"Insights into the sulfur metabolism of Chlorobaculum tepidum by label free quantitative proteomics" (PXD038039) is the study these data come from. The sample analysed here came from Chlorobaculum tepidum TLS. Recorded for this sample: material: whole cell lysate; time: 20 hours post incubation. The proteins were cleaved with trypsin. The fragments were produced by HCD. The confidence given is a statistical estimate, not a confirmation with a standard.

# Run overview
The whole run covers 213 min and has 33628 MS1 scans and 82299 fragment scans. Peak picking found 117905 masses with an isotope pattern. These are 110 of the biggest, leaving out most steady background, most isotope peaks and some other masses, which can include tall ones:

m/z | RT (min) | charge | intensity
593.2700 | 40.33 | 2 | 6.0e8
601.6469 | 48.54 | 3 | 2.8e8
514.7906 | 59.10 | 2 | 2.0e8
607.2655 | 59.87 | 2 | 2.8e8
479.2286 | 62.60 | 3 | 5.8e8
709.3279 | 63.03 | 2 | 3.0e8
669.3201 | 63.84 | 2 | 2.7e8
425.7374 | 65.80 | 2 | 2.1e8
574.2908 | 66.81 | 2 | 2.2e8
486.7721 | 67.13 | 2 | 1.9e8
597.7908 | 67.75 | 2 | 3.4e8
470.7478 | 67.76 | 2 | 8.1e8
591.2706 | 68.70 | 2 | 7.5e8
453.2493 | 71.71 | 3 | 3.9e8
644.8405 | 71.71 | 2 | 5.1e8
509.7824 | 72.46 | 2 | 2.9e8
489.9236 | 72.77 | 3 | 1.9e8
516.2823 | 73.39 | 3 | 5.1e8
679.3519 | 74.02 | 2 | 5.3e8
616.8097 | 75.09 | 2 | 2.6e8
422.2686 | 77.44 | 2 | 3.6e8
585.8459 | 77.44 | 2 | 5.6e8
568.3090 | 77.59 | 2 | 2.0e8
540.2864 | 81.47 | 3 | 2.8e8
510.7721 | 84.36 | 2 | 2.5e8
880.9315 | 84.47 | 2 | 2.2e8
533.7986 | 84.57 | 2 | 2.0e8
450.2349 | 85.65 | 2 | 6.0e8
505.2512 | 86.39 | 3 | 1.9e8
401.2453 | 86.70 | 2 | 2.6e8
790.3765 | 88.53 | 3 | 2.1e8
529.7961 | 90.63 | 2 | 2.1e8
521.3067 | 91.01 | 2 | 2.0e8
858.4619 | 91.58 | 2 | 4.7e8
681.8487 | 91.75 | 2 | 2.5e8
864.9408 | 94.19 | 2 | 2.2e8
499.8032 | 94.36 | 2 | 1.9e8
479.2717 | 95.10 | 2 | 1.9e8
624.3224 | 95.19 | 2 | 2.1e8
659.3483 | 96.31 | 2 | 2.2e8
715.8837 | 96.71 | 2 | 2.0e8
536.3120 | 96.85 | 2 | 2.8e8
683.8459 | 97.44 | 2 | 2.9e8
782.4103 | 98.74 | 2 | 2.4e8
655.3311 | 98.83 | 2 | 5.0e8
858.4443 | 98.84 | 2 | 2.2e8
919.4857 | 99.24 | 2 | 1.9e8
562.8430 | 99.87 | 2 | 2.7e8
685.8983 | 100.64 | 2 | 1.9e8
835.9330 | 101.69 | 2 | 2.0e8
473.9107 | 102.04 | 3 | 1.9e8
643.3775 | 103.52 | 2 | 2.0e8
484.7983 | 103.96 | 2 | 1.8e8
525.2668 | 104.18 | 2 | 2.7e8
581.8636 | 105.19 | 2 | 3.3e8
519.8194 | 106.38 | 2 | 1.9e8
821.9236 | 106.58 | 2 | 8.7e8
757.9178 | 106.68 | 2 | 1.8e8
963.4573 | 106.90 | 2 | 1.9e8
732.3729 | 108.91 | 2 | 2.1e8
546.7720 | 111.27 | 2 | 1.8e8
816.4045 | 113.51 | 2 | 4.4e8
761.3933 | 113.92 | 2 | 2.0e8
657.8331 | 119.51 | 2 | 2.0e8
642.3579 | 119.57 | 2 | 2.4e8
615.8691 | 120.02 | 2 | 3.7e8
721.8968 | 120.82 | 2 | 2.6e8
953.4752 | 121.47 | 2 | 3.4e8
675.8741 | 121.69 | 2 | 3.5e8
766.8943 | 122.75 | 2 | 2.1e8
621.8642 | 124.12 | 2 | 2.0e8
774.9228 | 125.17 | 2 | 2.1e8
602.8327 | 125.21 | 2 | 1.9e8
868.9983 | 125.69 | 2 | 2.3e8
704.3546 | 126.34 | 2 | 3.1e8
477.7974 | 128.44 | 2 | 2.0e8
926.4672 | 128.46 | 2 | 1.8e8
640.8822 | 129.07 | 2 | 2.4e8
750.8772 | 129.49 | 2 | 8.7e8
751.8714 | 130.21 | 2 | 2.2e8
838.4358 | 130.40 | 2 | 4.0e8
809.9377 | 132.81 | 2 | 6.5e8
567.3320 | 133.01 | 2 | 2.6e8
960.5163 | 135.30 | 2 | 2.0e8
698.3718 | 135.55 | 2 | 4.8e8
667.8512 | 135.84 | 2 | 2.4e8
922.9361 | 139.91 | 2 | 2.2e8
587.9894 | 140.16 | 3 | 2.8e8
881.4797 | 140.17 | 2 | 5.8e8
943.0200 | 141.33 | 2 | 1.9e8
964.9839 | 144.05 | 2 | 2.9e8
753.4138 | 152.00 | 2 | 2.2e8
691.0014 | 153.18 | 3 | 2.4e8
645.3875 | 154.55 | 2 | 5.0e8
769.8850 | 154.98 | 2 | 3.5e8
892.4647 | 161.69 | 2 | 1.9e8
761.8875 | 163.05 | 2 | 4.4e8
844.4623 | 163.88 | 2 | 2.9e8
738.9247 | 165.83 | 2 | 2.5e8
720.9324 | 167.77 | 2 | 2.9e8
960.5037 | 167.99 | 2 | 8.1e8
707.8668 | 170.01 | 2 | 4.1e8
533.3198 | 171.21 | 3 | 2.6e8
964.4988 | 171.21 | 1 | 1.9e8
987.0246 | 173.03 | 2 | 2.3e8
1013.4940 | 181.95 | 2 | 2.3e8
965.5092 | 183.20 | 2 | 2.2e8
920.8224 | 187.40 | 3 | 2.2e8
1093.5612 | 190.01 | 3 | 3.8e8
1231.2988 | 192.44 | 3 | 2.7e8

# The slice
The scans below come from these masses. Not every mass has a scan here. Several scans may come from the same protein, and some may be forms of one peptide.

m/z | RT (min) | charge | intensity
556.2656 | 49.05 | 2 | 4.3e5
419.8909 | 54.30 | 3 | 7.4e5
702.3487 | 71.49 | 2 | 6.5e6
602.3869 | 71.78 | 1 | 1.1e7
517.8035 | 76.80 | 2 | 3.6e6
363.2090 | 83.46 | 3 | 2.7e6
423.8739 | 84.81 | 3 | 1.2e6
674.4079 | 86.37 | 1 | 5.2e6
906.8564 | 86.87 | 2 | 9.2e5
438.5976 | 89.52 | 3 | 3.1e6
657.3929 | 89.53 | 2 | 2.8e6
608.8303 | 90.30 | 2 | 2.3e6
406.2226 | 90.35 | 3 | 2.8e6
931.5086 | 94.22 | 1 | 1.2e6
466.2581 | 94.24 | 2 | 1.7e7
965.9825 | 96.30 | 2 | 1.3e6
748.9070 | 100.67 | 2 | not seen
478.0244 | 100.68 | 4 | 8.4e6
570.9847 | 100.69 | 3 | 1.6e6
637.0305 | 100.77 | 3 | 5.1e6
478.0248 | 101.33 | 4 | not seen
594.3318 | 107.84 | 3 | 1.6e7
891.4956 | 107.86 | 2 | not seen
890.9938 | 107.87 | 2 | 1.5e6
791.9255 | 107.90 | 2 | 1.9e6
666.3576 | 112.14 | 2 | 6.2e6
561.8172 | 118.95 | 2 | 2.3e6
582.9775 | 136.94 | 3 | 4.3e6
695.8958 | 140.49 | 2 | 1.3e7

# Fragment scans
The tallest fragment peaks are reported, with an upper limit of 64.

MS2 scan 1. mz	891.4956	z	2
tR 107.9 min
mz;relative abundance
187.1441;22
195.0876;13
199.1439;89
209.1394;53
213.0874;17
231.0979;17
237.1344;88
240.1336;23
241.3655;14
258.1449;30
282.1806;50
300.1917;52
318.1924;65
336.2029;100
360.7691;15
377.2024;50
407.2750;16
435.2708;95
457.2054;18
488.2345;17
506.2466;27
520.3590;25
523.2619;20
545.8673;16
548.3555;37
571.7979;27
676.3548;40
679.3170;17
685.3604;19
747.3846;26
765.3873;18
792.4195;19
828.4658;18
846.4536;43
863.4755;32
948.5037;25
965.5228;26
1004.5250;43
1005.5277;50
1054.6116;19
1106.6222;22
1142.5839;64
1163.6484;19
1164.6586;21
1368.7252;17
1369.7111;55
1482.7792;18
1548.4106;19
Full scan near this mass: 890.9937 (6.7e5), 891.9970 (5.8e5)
Top hit: VVTIGGIHGTVAGIETEK isolated at M+1 0.99
Fragment ions:
377.2024  y3 +TEK
506.2466  y4 +E
676.3548  y6 +GI
747.3846  y7 +A
846.4536  y8 +V
1004.5250  y10 +GT
1368.7252  y14
199.1439  b2 +VV
300.1917  b3 +T
258.1449  y2-H2O
488.2345  y4-H2O
282.1806  b3-H2O
1005.5277  y10 iso1

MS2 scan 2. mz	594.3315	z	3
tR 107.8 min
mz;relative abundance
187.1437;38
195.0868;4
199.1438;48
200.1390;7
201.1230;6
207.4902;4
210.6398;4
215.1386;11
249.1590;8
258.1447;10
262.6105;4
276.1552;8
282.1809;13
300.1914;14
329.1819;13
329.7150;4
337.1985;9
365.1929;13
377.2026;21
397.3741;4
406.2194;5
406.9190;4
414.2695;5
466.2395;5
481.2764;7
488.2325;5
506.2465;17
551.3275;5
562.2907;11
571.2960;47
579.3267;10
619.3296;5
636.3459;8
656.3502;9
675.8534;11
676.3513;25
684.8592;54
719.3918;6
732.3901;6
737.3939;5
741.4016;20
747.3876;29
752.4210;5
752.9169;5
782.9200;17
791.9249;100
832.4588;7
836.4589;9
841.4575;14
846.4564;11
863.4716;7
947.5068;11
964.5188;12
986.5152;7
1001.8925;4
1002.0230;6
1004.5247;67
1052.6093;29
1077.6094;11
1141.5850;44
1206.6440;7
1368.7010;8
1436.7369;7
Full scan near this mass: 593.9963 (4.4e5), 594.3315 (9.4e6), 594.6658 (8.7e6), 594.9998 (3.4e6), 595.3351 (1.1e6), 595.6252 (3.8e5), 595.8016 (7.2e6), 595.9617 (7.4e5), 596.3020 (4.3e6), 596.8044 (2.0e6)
Top hit: VVTIGGIHGTVAGIETEK 0.99
Fragment ions:
276.1552  y2 +EK
377.2026  y3 +T
506.2465  y4 +E
619.3296  y5 +I
676.3513  y6 +G
747.3876  y7 +A
846.4564  y8 +V
947.5068  y9 +T
1004.5247  y10 +G
1141.5850  y11 +H
571.2960  y11++
656.3502  y13++ +GI
1368.7010  y14 +G
684.8592  y14++
741.4016  y15++ +I
791.9249  y16++ +T
841.4575  y17++ +V
199.1438  b2 +VV
300.1914  b3 +T
258.1447  y2-H2O
488.2325  y4-H2O
365.1929  y7-H2O++
986.5152  y10-H2O
562.2907  y11-H2O++
675.8534  y14-H2O++
732.3901  y15-H2O++
782.9200  y16-H2O++
832.4588  y17-H2O++
282.1809  b3-H2O
187.1437  TI-CO internal
195.0868  HG internal
201.1230  VT internal
215.1386  TI internal
329.1819  TIGG internal

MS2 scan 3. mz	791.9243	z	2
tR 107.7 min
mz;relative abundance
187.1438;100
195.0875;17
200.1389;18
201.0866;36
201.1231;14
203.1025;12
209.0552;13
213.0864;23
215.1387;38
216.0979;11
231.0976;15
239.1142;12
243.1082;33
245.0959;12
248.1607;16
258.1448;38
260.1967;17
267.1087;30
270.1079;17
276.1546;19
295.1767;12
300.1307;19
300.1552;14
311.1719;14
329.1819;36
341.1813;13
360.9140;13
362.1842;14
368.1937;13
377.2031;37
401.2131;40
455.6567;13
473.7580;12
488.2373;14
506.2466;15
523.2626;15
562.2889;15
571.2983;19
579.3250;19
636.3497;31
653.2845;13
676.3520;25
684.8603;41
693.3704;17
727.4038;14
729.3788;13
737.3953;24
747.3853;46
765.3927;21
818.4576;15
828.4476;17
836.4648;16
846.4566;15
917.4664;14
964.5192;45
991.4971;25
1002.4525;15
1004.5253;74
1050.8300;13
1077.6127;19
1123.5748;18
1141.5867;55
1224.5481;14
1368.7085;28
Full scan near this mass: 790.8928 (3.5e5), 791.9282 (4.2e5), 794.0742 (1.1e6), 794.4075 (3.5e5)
Relative to scan 2, the neutral mass is about 198.14 Da lighter. The peaks in common include scan 2's y6, y7, y8, y10, y11, y11++, y14 and y14++.
Top hit: TIGGIHGTVAGIETEK 0.99
Fragment ions:
276.1546  y2 +EK
377.2031  y3 +T
506.2466  y4 +E
676.3520  y6 +GI
747.3853  y7 +A
846.4566  y8 +V
1004.5253  y10 +GT
1141.5867  y11 +H
571.2983  y11++
1368.7085  y14 +GGI
684.8603  y14++
215.1387  b2 +TI
329.1819  b4 +GG
579.3250  b6 +IH
636.3497  b7 +G
737.3953  b8 +T
836.4648  b9 +V
964.5192  b11 +AG
1077.6127  b12 +I
258.1448  y2-H2O
488.2373  y4-H2O
729.3788  y7-H2O
828.4476  y8-H2O
1123.5748  y11-H2O
562.2889  y11-H2O++
311.1719  b4-H2O
818.4576  b9-H2O
473.7580  b11-H2O++
187.1438  a2
195.0875  HG internal
201.1231  TV internal
203.1025  ET-CO internal
213.0864  ET-H2O internal
231.0976  ET internal
300.1552  GIE internal

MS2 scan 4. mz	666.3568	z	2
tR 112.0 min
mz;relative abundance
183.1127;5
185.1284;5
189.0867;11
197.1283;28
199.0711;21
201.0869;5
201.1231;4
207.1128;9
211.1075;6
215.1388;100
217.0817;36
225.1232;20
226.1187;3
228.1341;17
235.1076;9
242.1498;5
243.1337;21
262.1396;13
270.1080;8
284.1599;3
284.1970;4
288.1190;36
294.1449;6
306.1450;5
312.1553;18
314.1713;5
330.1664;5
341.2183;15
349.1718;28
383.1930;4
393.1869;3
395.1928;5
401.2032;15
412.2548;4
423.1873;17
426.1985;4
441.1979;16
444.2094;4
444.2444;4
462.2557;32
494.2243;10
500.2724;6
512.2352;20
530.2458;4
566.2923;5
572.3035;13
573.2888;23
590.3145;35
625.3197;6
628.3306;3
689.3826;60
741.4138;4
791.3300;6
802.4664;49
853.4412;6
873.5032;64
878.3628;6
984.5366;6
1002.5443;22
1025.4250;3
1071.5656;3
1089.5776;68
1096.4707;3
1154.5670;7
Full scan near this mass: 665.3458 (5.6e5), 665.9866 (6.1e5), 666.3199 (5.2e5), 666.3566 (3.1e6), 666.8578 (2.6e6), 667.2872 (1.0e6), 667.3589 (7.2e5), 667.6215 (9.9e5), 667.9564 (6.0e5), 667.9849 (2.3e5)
Top hit: ELSEALVQLSDK 0.99
Fragment ions:
262.1396  y2 +DK
349.1718  y3 +S
462.2557  y4 +L
590.3145  y5 +Q
689.3826  y6 +V
802.4664  y7 +L
873.5032  y8 +A
1002.5443  y9 +E
1089.5776  y10 +S
243.1337  b2 +EL
330.1664  b3 +S
530.2458  b5 +EA
444.2444  y4-H2O
572.3035  y5-H2O
573.2888  y5-NH3
984.5366  y9-H2O
1071.5656  y10-H2O
225.1232  b2-H2O
312.1553  b3-H2O
441.1979  b4-H2O
512.2352  b5-H2O
625.3197  b6-H2O
215.1388  a2
183.1127  LS-H2O internal
185.1284  AL internal
189.0867  SE-CO internal
199.0711  SE-H2O internal
201.0869  EA internal
201.1231  LS internal
217.0817  SE internal
228.1341  VQ internal
242.1498  QL internal
270.1080  SEA-H2O internal
284.1970  ALV internal
288.1190  SEA internal
314.1713  EAL internal
341.2183  LVQ internal
401.2032  LSEA internal
412.2548  ALVQ internal
444.2094  QLSD internal

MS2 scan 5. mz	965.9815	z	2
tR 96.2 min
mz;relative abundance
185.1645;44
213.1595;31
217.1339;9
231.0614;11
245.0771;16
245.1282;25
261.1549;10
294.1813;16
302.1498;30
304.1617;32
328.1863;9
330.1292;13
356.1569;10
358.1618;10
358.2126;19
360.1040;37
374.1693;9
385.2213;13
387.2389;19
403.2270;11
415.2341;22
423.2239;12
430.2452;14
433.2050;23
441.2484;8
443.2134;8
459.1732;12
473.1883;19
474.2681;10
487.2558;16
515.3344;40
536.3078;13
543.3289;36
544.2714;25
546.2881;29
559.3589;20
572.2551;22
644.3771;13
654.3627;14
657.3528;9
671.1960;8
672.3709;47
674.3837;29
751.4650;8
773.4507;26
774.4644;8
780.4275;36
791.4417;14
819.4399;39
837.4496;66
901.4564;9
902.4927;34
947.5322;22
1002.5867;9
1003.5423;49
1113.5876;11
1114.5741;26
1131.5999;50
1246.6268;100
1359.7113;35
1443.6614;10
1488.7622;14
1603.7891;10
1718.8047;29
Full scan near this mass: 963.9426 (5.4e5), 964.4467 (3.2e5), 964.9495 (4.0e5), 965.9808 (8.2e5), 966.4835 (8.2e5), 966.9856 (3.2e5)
Top hit: IVDDEIDQTEVKLEER 0.99
Fragment ions:
304.1617  y2 +ER
433.2050  y3 +E
546.2881  y4 +L
674.3837  y5 +K
773.4507  y6 +V
902.4927  y7 +E
1003.5423  y8 +T
1131.5999  y9 +Q
1246.6268  y10 +D
1359.7113  y11 +I
1488.7622  y12 +E
1603.7891  y13 +D
1718.8047  y14 +D
213.1595  b2 +IV
328.1863  b3 +D
443.2134  b4 +D
572.2551  b5 +E
657.3528  y5-NH3
1113.5876  y9-H2O
1114.5741  y9-NH3
185.1645  a2
231.0614  DD internal
245.0771  DE internal
330.1292  VDD internal
358.1618  DEI internal
360.1040  DDE internal
459.1732  VDDE internal
473.1883  DDEI internal

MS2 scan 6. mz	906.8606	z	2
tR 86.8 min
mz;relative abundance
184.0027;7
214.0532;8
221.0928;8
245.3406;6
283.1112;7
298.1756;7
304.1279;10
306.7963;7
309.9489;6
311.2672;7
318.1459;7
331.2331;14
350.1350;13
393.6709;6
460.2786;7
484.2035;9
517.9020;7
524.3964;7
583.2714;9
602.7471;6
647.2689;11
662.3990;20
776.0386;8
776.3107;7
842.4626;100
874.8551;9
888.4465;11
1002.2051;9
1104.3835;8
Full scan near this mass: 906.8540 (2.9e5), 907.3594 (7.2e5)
Top hit: no reliable match

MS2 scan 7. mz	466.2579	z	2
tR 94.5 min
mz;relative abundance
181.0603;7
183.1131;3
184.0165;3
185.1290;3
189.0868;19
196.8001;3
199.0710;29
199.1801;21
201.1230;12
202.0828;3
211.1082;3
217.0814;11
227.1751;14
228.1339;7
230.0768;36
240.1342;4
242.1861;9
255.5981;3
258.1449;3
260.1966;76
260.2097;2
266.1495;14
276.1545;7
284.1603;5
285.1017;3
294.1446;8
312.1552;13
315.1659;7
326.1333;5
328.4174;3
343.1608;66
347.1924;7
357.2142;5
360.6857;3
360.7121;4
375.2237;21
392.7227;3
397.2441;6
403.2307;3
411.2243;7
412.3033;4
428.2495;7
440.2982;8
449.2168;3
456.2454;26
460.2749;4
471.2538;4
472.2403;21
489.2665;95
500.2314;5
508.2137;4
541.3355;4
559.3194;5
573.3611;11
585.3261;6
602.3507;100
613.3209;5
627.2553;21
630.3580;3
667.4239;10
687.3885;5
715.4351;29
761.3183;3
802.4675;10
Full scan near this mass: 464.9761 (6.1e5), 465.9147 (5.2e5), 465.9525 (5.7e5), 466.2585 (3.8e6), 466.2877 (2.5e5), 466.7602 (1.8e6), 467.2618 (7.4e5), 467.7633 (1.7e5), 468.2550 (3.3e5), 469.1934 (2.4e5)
Top hit: ESLLNDIK 0.99
Fragment ions:
260.1966  y2 +IK
375.2237  y3 +D
489.2665  y4 +N
602.3507  y5 +L
715.4351  y6 +L
802.4675  y7 +S
217.0814  b2 +ES
242.1861  y2-H2O
357.2142  y3-H2O
471.2538  y4-H2O
472.2403  y4-NH3
585.3261  y5-NH3
199.0710  b2-H2O
312.1552  b3-H2O
189.0868  a2
183.1131  SL-H2O internal
199.1801  LL-CO internal
201.1230  SL internal
202.0828  ND-CO internal
227.1751  LL internal
228.1339  LN internal
230.0768  ND internal
343.1608  LND internal
428.2495  SLLN internal
456.2454  LLND internal
Probable second peptide in the scan: M[Oxidation]HLDNPVILAEK, charge 3, m/z 465.92; its peaks: y2 276.1545, b2 285.1017, y3 347.1924, y4 460.2749, y5 573.3611, b5 627.2553

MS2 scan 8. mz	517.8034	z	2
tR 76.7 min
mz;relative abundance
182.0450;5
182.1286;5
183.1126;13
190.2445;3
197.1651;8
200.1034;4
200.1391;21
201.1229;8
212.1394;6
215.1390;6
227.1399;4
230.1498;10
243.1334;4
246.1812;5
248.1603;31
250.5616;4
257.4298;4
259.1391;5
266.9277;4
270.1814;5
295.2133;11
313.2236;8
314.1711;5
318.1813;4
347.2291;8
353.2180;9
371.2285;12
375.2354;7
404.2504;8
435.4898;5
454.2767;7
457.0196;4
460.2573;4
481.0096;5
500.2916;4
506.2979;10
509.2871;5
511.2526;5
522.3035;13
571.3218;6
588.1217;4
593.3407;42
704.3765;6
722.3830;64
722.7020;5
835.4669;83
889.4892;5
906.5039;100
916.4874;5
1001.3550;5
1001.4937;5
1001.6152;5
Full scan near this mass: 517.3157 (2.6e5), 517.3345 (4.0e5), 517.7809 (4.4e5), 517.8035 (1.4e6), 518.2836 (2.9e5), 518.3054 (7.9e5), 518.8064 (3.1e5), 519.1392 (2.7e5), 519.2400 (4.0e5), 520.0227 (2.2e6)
Top hit: KAIEAFVTR 0.99
Fragment ions:
375.2354  y3 +VTR
522.3035  y4 +F
593.3407  y5 +A
722.3830  y6 +E
835.4669  y7 +I
906.5039  y8 +A
200.1391  b2 +KA
313.2236  b3 +I
259.1391  y2-NH3
704.3765  y6-H2O
182.1286  b2-H2O
183.1126  b2-NH3
295.2133  b3-H2O
509.2871  precursor-NH3++
201.1229  VT internal
215.1390  IE-CO internal
243.1334  IE internal
314.1711  AIE internal
318.1813  AFV internal

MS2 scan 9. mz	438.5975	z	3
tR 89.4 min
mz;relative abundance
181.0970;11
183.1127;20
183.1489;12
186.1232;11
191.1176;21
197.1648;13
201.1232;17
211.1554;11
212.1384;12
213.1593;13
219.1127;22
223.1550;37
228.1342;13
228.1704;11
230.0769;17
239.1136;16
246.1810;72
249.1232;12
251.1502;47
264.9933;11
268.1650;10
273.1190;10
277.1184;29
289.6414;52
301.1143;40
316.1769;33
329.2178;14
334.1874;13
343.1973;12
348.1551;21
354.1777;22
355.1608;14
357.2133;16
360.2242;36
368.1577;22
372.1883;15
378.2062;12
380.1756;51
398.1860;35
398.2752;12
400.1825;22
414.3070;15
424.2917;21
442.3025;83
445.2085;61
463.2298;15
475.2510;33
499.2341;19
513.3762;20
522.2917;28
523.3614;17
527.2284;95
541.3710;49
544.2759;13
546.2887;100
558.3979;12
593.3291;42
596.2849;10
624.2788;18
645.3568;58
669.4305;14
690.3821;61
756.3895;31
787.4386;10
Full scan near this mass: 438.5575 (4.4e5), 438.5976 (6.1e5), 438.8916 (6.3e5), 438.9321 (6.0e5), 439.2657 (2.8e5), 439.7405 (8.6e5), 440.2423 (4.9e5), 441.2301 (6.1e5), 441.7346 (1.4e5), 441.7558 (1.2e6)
Top hit: KTVLVQVADNVK 0.99
Fragment ions:
246.1810  y2 +VK
360.2242  y3 +N
475.2510  y4 +D
546.2887  y5 +A
645.3568  y6 +V
329.2178  b3 +KTV
442.3025  b4 +L
541.3710  b5 +V
669.4305  b6 +Q
228.1704  y2-H2O
343.1973  y3-NH3
756.3895  y7-NH3
378.2062  y7-H2O++
212.1384  b2-H2O
424.2917  b4-H2O
523.3614  b5-H2O
414.3070  a4
513.3762  a5
301.1143  ADN internal
400.1825  VADN internal

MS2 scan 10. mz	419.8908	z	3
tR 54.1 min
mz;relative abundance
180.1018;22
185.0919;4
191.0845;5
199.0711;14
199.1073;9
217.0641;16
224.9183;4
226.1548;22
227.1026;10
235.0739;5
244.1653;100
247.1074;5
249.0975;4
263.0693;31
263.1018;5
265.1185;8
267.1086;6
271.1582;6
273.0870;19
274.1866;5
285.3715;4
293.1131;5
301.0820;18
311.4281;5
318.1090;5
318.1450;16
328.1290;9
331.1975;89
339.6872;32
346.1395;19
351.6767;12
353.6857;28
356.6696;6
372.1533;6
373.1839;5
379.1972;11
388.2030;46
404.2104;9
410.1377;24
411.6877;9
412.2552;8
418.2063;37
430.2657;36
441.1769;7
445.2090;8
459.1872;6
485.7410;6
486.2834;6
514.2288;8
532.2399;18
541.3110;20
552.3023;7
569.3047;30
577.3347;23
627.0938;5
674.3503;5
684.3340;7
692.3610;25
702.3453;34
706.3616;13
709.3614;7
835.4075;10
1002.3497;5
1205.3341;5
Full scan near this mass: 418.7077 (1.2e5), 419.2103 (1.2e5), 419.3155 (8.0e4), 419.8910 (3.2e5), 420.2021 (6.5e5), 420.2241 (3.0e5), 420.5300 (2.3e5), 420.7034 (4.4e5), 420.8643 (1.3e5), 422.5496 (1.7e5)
Top hit: SERPVHEYIK 0.90
Fragment ions:
552.3023  y4
373.1839  b3 +SER
569.3047  b5 +PV
706.3616  b6 +H
353.6857  b6++
835.4075  b7 +E
418.2063  b7++
199.0711  b2-H2O
541.3110  a5
Probable second peptide in the scan: M[Oxidation]DFVSPK, charge 2, m/z 420.20; its peaks: y2 244.1653, b2 263.0693, y3 331.1975, b3 410.1377, y4 430.2657, y5 577.3347, y6 692.3610

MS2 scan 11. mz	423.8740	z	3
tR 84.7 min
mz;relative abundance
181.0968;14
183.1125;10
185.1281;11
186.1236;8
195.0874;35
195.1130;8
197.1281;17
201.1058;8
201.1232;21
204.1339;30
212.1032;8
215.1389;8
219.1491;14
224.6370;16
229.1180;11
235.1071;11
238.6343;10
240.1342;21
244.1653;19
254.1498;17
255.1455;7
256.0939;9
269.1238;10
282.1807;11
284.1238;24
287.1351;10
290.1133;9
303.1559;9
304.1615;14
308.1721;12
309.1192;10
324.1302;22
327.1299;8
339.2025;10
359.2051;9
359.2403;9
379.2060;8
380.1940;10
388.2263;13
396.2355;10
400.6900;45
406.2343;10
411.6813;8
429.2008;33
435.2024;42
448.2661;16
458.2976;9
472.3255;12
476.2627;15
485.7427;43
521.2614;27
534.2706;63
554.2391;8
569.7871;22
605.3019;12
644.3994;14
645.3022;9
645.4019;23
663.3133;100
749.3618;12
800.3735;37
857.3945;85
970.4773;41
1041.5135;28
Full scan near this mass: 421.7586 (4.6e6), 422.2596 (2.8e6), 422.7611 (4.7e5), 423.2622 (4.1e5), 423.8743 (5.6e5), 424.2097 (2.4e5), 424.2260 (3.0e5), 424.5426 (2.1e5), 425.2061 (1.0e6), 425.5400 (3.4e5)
Top hit: MPALGHEVMER 0.99
Fragment ions:
304.1615  y2 +ER
435.2024  y3 +M
534.2706  y4 +V
663.3133  y5 +E
800.3735  y6 +H
400.6900  y6++
857.3945  y7 +G
429.2008  y7++
970.4773  y8 +L
485.7427  y8++
1041.5135  y9 +A
521.2614  y9++
569.7871  y10++ +P
380.1940  y10+++
287.1351  y2-NH3
645.3022  y5-H2O
201.1058  a2
185.1281  AL internal
195.0874  GH internal
201.1232  EV-CO internal
229.1180  EV internal
282.1807  PAL internal
308.1721  LGH internal
324.1302  GHE internal
339.2025  PALG internal
379.2060  ALGH internal
476.2627  PALGH internal
605.3019  PALGHE internal

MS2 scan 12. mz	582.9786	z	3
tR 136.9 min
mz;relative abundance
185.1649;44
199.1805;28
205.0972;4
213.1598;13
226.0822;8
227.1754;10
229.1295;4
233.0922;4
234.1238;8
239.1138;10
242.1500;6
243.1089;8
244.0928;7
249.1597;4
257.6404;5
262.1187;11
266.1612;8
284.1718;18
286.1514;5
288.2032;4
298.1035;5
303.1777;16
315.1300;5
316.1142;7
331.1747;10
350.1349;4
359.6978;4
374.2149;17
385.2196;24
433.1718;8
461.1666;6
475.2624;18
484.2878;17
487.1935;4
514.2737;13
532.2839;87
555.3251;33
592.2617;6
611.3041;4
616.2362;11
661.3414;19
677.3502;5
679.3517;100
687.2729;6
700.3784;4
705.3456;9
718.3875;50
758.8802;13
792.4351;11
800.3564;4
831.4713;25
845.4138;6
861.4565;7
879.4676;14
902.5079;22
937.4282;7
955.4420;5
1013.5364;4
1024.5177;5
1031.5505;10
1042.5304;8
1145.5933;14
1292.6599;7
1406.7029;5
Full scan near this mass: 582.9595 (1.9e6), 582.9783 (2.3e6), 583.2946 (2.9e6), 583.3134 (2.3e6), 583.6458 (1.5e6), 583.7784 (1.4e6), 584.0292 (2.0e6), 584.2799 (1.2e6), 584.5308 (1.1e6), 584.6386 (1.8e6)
Top hit: VLQNFNEALYAVTHK 0.99
Fragment ions:
284.1718  y2 +HK
385.2196  y3 +T
484.2878  y4 +V
555.3251  y5 +A
718.3875  y6 +Y
359.6978  y6++
831.4713  y7 +L
902.5079  y8 +A
1031.5505  y9 +E
1145.5933  y10 +N
1292.6599  y11 +F
1406.7029  y12 +N
213.1598  b2 +VL
845.4138  b7
266.1612  y2-H2O
700.3784  y6-H2O
1013.5364  y9-H2O
758.8802  y13-H2O++
185.1649  a2
315.1300  NEA internal

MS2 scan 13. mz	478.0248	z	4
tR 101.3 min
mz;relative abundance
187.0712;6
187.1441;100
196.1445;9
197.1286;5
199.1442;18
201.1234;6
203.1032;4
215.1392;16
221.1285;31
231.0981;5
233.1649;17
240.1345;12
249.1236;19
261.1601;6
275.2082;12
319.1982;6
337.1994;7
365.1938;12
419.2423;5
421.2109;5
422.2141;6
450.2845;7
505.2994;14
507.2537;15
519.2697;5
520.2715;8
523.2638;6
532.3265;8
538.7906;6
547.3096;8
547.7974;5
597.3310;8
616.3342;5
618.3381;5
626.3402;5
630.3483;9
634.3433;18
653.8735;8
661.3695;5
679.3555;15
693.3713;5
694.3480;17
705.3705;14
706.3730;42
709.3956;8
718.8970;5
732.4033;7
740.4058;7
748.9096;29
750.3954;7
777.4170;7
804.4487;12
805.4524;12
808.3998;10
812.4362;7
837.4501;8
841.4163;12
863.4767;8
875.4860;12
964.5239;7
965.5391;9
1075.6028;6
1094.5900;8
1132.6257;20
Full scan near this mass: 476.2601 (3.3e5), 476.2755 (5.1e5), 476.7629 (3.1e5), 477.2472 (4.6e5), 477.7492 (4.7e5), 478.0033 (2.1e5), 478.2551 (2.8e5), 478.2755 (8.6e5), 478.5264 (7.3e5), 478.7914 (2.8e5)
Relative to scan 2, this peptide measures about 128.10 Da heavier. The peaks in common include scan 2's b2. Moved by the same mass: that scan's y3 to 505.2994 (y4 here), y4 to 634.3433 (y5 here), y6 to 804.4487 (y7 here), y7 to 875.4860 (y8 here), y9 to 1075.6028 (y10 here).
Top hit: VVTIGGIHGTVAGIETEKK 0.99
Fragment ions:
275.2082  y2 +KK
505.2994  y4 +TE
634.3433  y5 +E
804.4487  y7 +GI
875.4860  y8 +A
1075.6028  y10 +TV
1132.6257  y11 +G
748.9096  y15++
805.4524  y16++ +I
199.1442  b2 +VV
616.3342  y5-H2O
626.3402  y12-H2O++
365.1938  GGIH internal
Probable second peptide in the scan: LFM[Oxidation]DITAK, charge 2, m/z 477.75; its peaks: b2 261.1601, y3 319.1982, y5 547.3096, y6 694.3480, y7 841.4163

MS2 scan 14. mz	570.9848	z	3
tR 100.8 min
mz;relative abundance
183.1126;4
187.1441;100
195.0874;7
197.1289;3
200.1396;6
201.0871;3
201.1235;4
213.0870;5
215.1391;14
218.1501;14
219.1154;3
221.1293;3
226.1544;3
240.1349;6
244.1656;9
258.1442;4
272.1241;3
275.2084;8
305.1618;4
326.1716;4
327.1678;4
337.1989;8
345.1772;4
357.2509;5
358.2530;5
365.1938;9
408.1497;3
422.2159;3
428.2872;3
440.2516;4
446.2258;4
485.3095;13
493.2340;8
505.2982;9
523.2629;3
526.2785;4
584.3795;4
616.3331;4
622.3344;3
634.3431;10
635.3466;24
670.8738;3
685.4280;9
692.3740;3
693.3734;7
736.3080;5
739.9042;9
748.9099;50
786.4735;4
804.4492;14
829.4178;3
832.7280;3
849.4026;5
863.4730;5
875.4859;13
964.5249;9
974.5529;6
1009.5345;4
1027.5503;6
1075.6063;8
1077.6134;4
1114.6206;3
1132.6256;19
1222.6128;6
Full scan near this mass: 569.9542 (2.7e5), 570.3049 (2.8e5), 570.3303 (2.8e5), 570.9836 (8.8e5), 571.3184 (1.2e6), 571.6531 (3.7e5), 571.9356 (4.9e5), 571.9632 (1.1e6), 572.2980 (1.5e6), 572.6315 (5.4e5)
Against scan 3, the neutral mass is about 128.10 Da heavier. Shared peaks include scan 3's b2, b11 and b12. Moved by the same mass: scan 3's y3 to 505.2982 (y4 here), y4 to 634.3431 (y5 here), y6 to 804.4492 (y7 here), y7 to 875.4859 (y8 here), y8 to 974.5529 (y9 here).
Top hit: TIGGIHGTVAGIETEKK 0.99
Fragment ions:
275.2084  y2 +KK
505.2982  y4 +TE
634.3431  y5 +E
804.4492  y7 +GI
875.4859  y8 +A
974.5529  y9 +V
1075.6063  y10 +T
1132.6256  y11 +G
635.3466  y12++ +H
748.9099  y15++ +GGI
215.1391  b2 +TI
964.5249  b11
1077.6134  b12 +I
616.3331  y5-H2O
1114.6206  y11-H2O
739.9042  y15-H2O++
197.1289  b2-H2O
187.1441  a2
244.1656  a3
183.1126  TV-H2O internal
195.0874  HG internal
201.1235  TV internal
240.1349  EK-H2O internal
258.1442  EK internal
365.1938  GGIH internal

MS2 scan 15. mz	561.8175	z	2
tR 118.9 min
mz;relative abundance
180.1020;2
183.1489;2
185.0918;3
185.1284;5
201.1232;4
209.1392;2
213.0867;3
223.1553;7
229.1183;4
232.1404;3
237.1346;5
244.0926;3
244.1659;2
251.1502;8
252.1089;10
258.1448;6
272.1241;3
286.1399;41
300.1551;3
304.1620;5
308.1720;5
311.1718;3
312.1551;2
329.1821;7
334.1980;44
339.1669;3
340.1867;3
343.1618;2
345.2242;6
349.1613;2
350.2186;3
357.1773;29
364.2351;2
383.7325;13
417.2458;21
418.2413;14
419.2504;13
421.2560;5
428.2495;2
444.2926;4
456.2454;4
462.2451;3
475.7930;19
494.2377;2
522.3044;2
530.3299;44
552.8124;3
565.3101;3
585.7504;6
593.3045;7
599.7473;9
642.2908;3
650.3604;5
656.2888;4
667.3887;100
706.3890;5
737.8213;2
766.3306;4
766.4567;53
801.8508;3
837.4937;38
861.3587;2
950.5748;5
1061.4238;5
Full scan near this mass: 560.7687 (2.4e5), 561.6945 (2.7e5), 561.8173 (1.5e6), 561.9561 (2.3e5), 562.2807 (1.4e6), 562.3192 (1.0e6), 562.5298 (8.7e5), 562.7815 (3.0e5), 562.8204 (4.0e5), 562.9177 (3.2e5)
Top hit: GDLAVHIIER 0.99
Fragment ions:
304.1620  y2 +ER
417.2458  y3 +I
530.3299  y4 +I
667.3887  y5 +H
334.1980  y5++
766.4567  y6 +V
383.7325  y6++
837.4937  y7 +A
419.2504  y7++
950.5748  y8 +L
475.7930  y8++
286.1399  b3 +GDL
357.1773  b4 +A
456.2454  b5 +V
593.3045  b6 +H
706.3890  b7 +I
650.3604  y5-NH3
339.1669  b4-H2O
258.1448  a3
329.1821  a4
428.2495  a5
565.3101  a6
552.8124  precursor-H2O++
185.1284  LA internal
201.1232  DL-CO internal
209.1392  VH-CO internal
223.1553  HI-CO internal
229.1183  DL internal
237.1346  VH internal
251.1502  HI internal
300.1551  DLA internal
308.1720  AVH internal
350.2186  VHI internal
364.2351  HII internal
421.2560  LAVH internal

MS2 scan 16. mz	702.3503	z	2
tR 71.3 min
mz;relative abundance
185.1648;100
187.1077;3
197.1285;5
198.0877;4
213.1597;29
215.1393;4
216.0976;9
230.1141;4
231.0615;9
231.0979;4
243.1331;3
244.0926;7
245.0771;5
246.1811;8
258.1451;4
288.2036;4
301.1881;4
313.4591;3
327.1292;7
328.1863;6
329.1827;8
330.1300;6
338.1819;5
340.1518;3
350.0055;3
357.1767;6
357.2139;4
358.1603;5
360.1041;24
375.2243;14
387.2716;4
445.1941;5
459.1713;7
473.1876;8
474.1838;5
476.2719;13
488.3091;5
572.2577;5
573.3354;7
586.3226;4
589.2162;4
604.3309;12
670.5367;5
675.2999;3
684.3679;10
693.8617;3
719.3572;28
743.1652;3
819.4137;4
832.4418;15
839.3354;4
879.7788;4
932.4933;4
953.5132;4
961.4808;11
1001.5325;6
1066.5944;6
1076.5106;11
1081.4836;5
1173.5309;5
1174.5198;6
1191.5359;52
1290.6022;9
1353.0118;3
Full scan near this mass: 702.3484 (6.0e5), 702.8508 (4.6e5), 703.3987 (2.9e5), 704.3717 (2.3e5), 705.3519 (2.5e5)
Against scan 5, the neutral mass is about 527.26 Da lighter. The peaks in common include scan 5's b2, b3 and b5. Shifted by that mass: scan 5's y6 to 246.1811 (y2 here), y7 to 375.2243 (y3 here), y8 to 476.2719 (y4 here), y9 to 604.3309 (y5 here), y10 to 719.3572 (y6 here).
Top hit: IVDDEIDQTEVK 0.99
Fragment ions:
246.1811  y2 +VK
375.2243  y3 +E
476.2719  y4 +T
604.3309  y5 +Q
719.3572  y6 +D
832.4418  y7 +I
961.4808  y8 +E
1076.5106  y9 +D
1191.5359  y10 +D
1290.6022  y11 +V
213.1597  b2 +IV
328.1863  b3 +D
572.2577  b5 +DE
357.2139  y3-H2O
586.3226  y5-H2O
1173.5309  y10-H2O
1174.5198  y10-NH3
185.1648  a2
215.1393  EI-CO internal
216.0976  DQ-CO internal
230.1141  QT internal
231.0615  DD internal
231.0979  TE internal
243.1331  EI internal
244.0926  DQ internal
245.0771  DE internal
330.1300  VDD internal
340.1518  DEI-H2O internal
357.1767  IDQ internal
358.1603  DEI internal
360.1041  DDE internal
459.1713  VDDE internal
473.1876  DDEI internal
474.1838  DQTE internal

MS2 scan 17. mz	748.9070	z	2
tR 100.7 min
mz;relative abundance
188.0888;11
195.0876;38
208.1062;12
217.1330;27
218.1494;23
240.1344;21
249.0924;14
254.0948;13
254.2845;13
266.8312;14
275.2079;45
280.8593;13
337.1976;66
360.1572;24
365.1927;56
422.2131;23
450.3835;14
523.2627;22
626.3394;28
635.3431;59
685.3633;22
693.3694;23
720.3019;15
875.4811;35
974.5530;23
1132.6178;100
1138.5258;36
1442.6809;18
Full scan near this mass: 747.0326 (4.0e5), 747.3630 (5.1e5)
Against scan 14, the neutral mass is about 214.13 Da lighter. Shared peaks include that scan's y2, y8, y9, y11 and y12++.
Top hit: GGIHGTVAGIETEKK 0.99
Fragment ions:
275.2079  y2 +KK
875.4811  y8
974.5530  y9 +V
1132.6178  y11 +GT
635.3431  y12++ +H
365.1927  b4
422.2131  b5 +G
523.2627  b6 +T
693.3694  b8 +VA
626.3394  y12-H2O++
337.1976  a4
195.0876  HG internal

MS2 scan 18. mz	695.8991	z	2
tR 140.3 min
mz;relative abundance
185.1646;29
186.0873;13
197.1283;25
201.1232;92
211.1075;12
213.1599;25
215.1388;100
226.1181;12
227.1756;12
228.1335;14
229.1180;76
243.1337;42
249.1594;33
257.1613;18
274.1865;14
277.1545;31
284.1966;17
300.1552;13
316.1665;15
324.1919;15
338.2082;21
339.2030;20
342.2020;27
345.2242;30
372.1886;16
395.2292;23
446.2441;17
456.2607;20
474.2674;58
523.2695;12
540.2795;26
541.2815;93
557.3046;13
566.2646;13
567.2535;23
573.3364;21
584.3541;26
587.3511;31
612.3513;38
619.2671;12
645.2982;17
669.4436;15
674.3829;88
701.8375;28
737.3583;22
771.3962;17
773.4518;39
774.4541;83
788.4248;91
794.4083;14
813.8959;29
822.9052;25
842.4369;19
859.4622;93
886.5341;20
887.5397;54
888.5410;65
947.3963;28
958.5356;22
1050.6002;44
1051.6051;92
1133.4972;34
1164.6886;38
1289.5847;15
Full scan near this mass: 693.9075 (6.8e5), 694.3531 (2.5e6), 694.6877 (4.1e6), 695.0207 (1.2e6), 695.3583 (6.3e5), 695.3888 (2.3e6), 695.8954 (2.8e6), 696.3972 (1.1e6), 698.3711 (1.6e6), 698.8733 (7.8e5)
Top hit: EVIYLVTGEIVR 0.99
Fragment ions:
274.1865  y2 +VR
573.3364  y5 +GEI
674.3829  y6 +T
773.4518  y7 +V
886.5341  y8 +L
229.1180  b2 +EV
342.2020  b3 +I
257.1613  y2-NH3
211.1075  b2-H2O
324.1919  b3-H2O
201.1232  a2

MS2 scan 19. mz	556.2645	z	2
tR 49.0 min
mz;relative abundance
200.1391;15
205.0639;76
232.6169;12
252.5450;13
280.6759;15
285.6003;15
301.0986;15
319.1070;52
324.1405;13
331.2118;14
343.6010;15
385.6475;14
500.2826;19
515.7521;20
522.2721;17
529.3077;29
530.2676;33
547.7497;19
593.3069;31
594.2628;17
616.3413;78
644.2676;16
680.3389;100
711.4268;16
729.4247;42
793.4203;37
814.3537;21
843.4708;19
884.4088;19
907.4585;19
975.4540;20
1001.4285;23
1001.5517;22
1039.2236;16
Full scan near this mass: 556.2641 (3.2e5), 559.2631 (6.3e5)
Top hit: M[Oxidation]GNLSATM[Oxidation]VR 0.99
Fragment ions:
522.2721  y4
593.3069  y5 +A
680.3389  y6 +S
793.4203  y7 +L
907.4585  y8 +N
205.0639  b2 +M[Oxidation]G
319.1070  b3 +N
529.3077  y5-CH4SO
616.3413  y6-CH4SO
729.4247  y7-CH4SO
843.4708  y8-CH4SO
301.0986  b3-H2O
547.7497  precursor-NH3++

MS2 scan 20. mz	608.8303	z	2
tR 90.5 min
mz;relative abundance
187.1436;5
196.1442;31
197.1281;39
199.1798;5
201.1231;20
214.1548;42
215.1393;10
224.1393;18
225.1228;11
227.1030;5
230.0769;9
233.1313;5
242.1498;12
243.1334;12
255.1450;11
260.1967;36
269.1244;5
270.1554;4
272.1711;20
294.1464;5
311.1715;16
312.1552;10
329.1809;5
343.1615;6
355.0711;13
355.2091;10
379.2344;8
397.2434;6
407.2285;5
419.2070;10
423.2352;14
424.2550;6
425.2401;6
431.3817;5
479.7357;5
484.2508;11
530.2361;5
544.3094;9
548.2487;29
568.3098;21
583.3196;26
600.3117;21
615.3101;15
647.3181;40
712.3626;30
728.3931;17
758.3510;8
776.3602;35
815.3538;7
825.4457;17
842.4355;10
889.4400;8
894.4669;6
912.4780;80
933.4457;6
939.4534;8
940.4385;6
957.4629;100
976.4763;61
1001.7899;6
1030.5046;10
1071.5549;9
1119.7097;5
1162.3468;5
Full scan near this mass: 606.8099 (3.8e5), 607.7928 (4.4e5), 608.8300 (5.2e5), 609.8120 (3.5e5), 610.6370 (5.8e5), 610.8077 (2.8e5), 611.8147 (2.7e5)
Top hit: ERESLLNDIK 0.98
Fragment ions:
260.1967  y2 +IK
544.3094  y9++
615.3101  b5
728.3931  b6 +L
842.4355  b7 +N
957.4629  b8 +D
269.1244  b2-NH3
939.4534  b8-H2O
940.4385  b8-NH3
600.3117  precursor-NH3++
343.1615  LND internal
Probable second peptide in the scan: QLSLEVEM[Oxidation]PR, charge 2, m/z 609.31; its peaks: b2 242.1498, y2 272.1711, b3 329.1809, y3 419.2070, y4 548.2487, y5 647.3181, y6 776.3602, y7 889.4400, y8 976.4763

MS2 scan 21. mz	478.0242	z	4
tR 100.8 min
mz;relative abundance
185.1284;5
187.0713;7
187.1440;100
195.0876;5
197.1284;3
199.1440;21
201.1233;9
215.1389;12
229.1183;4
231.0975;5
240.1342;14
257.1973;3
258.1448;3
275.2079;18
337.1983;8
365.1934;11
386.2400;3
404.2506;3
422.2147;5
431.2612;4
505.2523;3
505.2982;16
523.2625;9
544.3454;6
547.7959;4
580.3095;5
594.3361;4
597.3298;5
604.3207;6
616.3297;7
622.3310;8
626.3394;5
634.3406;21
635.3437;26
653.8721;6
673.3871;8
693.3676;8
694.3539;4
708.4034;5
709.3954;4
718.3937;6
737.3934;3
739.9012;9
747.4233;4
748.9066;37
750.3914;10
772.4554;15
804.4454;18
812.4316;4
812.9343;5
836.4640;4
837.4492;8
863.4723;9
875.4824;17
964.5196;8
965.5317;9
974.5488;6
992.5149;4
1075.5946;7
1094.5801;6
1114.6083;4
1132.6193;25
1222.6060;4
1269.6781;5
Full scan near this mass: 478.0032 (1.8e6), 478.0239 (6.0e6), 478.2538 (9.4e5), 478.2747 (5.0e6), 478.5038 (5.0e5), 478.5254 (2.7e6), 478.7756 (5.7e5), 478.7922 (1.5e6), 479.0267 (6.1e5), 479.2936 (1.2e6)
Same precursor as scan 13. Recurring here: scan 13's y2, y4, y5, y7, y8, y10, y11 and y15++.
Top hit: VVTIGGIHGTVAGIETEKK 0.99
Fragment ions:
275.2079  y2 +KK
404.2506  y3 +E
505.2982  y4 +T
634.3406  y5 +E
747.4233  y6 +I
804.4454  y7 +G
875.4824  y8 +A
974.5488  y9 +V
1075.5946  y10 +T
1132.6193  y11 +G
1269.6781  y12 +H
635.3437  y12++
748.9066  y15++ +GGI
199.1440  b2 +VV
257.1973  y2-H2O
386.2400  y3-H2O
616.3297  y5-H2O
1114.6083  y11-H2O
626.3394  y12-H2O++
739.9012  y15-H2O++
187.1440  TI-CO internal
195.0876  HG internal
197.1284  TI-H2O internal
201.1233  VT internal
215.1389  TI internal
231.0975  ET internal
240.1342  EK-H2O internal
258.1448  EK internal
365.1934  GGIH internal

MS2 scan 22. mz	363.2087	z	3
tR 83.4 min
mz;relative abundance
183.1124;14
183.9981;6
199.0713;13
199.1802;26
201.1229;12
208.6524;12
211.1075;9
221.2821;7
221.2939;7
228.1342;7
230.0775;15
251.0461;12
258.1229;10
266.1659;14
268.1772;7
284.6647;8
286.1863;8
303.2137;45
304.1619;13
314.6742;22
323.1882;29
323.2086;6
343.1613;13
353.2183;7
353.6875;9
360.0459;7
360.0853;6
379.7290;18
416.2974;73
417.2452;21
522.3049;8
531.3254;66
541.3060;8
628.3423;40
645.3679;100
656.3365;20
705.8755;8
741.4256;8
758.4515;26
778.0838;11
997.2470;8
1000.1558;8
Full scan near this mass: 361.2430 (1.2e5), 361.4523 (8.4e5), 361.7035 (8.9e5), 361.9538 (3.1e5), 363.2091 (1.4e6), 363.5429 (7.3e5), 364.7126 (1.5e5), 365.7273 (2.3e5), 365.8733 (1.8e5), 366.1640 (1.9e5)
Relative to scan 7, the neutral mass is about 156.10 Da heavier. Shifted by that mass: that scan's y2 to 416.2974 (y3 here), y3 to 531.3254 (y4 here), y4 to 645.3679 (y5 here), y5 to 758.4515 (y6 here).
Top hit: ESLLNDIKR 0.99
Fragment ions:
303.2137  y2 +KR
416.2974  y3 +I
208.6524  y3++
531.3254  y4 +D
266.1659  y4++
645.3679  y5 +N
323.1882  y5++
758.4515  y6 +L
379.7290  y6++
286.1863  y2-NH3
628.3423  y5-NH3
314.6742  y5-NH3++
741.4256  y6-NH3
199.0713  b2-H2O
183.1124  SL-H2O internal
201.1229  SL internal
228.1342  LN internal
230.0775  ND internal
343.1613  LND internal

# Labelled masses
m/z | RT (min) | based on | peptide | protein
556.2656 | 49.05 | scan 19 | M[Oxidation]GNLSATM[Oxidation]VR | phoU
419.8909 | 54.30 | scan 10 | SERPVHEYIK | phoU
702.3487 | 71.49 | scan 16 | IVDDEIDQTEVK | phoU
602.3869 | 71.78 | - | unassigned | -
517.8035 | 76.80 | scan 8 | KAIEAFVTR | phoU
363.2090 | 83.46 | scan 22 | ESLLNDIKR | Sec translocon accessory complex subunit YajC (Q8KGA3)
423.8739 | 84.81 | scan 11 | MPALGHEVMER | phoU
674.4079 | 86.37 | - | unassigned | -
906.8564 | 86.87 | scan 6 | unassigned | -
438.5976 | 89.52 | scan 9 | KTVLVQVADNVK | Sec translocon accessory complex subunit YajC (Q8KGA3)
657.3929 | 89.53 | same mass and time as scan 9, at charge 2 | KTVLVQVADNVK | Sec translocon accessory complex subunit YajC (Q8KGA3)
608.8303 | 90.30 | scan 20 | ERESLLNDIK | Sec translocon accessory complex subunit YajC (Q8KGA3)
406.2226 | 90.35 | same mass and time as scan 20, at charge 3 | ERESLLNDIK | Sec translocon accessory complex subunit YajC (Q8KGA3)
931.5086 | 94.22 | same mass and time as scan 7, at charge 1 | ESLLNDIK | Sec translocon accessory complex subunit YajC (Q8KGA3)
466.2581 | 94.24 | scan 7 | ESLLNDIK | Sec translocon accessory complex subunit YajC (Q8KGA3)
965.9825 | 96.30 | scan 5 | IVDDEIDQTEVKLEER | phoU
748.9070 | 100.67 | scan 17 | GGIHGTVAGIETEKK | Sec translocon accessory complex subunit YajC (Q8KGA3)
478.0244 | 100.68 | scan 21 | VVTIGGIHGTVAGIETEKK | Sec translocon accessory complex subunit YajC (Q8KGA3)
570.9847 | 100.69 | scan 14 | TIGGIHGTVAGIETEKK | Sec translocon accessory complex subunit YajC (Q8KGA3)
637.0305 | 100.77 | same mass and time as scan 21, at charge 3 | VVTIGGIHGTVAGIETEKK | Sec translocon accessory complex subunit YajC (Q8KGA3)
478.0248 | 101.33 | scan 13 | VVTIGGIHGTVAGIETEKK | Sec translocon accessory complex subunit YajC (Q8KGA3)
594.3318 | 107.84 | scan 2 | VVTIGGIHGTVAGIETEK | Sec translocon accessory complex subunit YajC (Q8KGA3)
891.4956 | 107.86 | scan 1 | VVTIGGIHGTVAGIETEK isolated at M+1 | Sec translocon accessory complex subunit YajC (Q8KGA3)
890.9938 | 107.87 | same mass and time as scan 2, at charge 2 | VVTIGGIHGTVAGIETEK | Sec translocon accessory complex subunit YajC (Q8KGA3)
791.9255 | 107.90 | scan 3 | TIGGIHGTVAGIETEK | Sec translocon accessory complex subunit YajC (Q8KGA3)
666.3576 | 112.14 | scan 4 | ELSEALVQLSDK | phoU
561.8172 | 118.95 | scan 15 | GDLAVHIIER | phoU
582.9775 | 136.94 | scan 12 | VLQNFNEALYAVTHK | phoU
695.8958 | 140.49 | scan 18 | EVIYLVTGEIVR | phoU

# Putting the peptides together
- Scans 1, 2, 3, 7, 9, 13, 14, 17, 20, 21 and 22: 9 peptides of Sec translocon accessory complex subunit YajC (CT0065, Q8KGA3). These scans cover residues 50-60 and 64-93 of its 117 residues.
- Scans 4, 5, 8, 10, 11, 12, 15, 16, 18 and 19: 10 peptides of Phosphate-specific transport system accessory protein PhoU (phoU, Q8KDZ4). These scans cover residues 2-38, 48-63, 95-115, 121-139 and 202-213 of its 228 residues.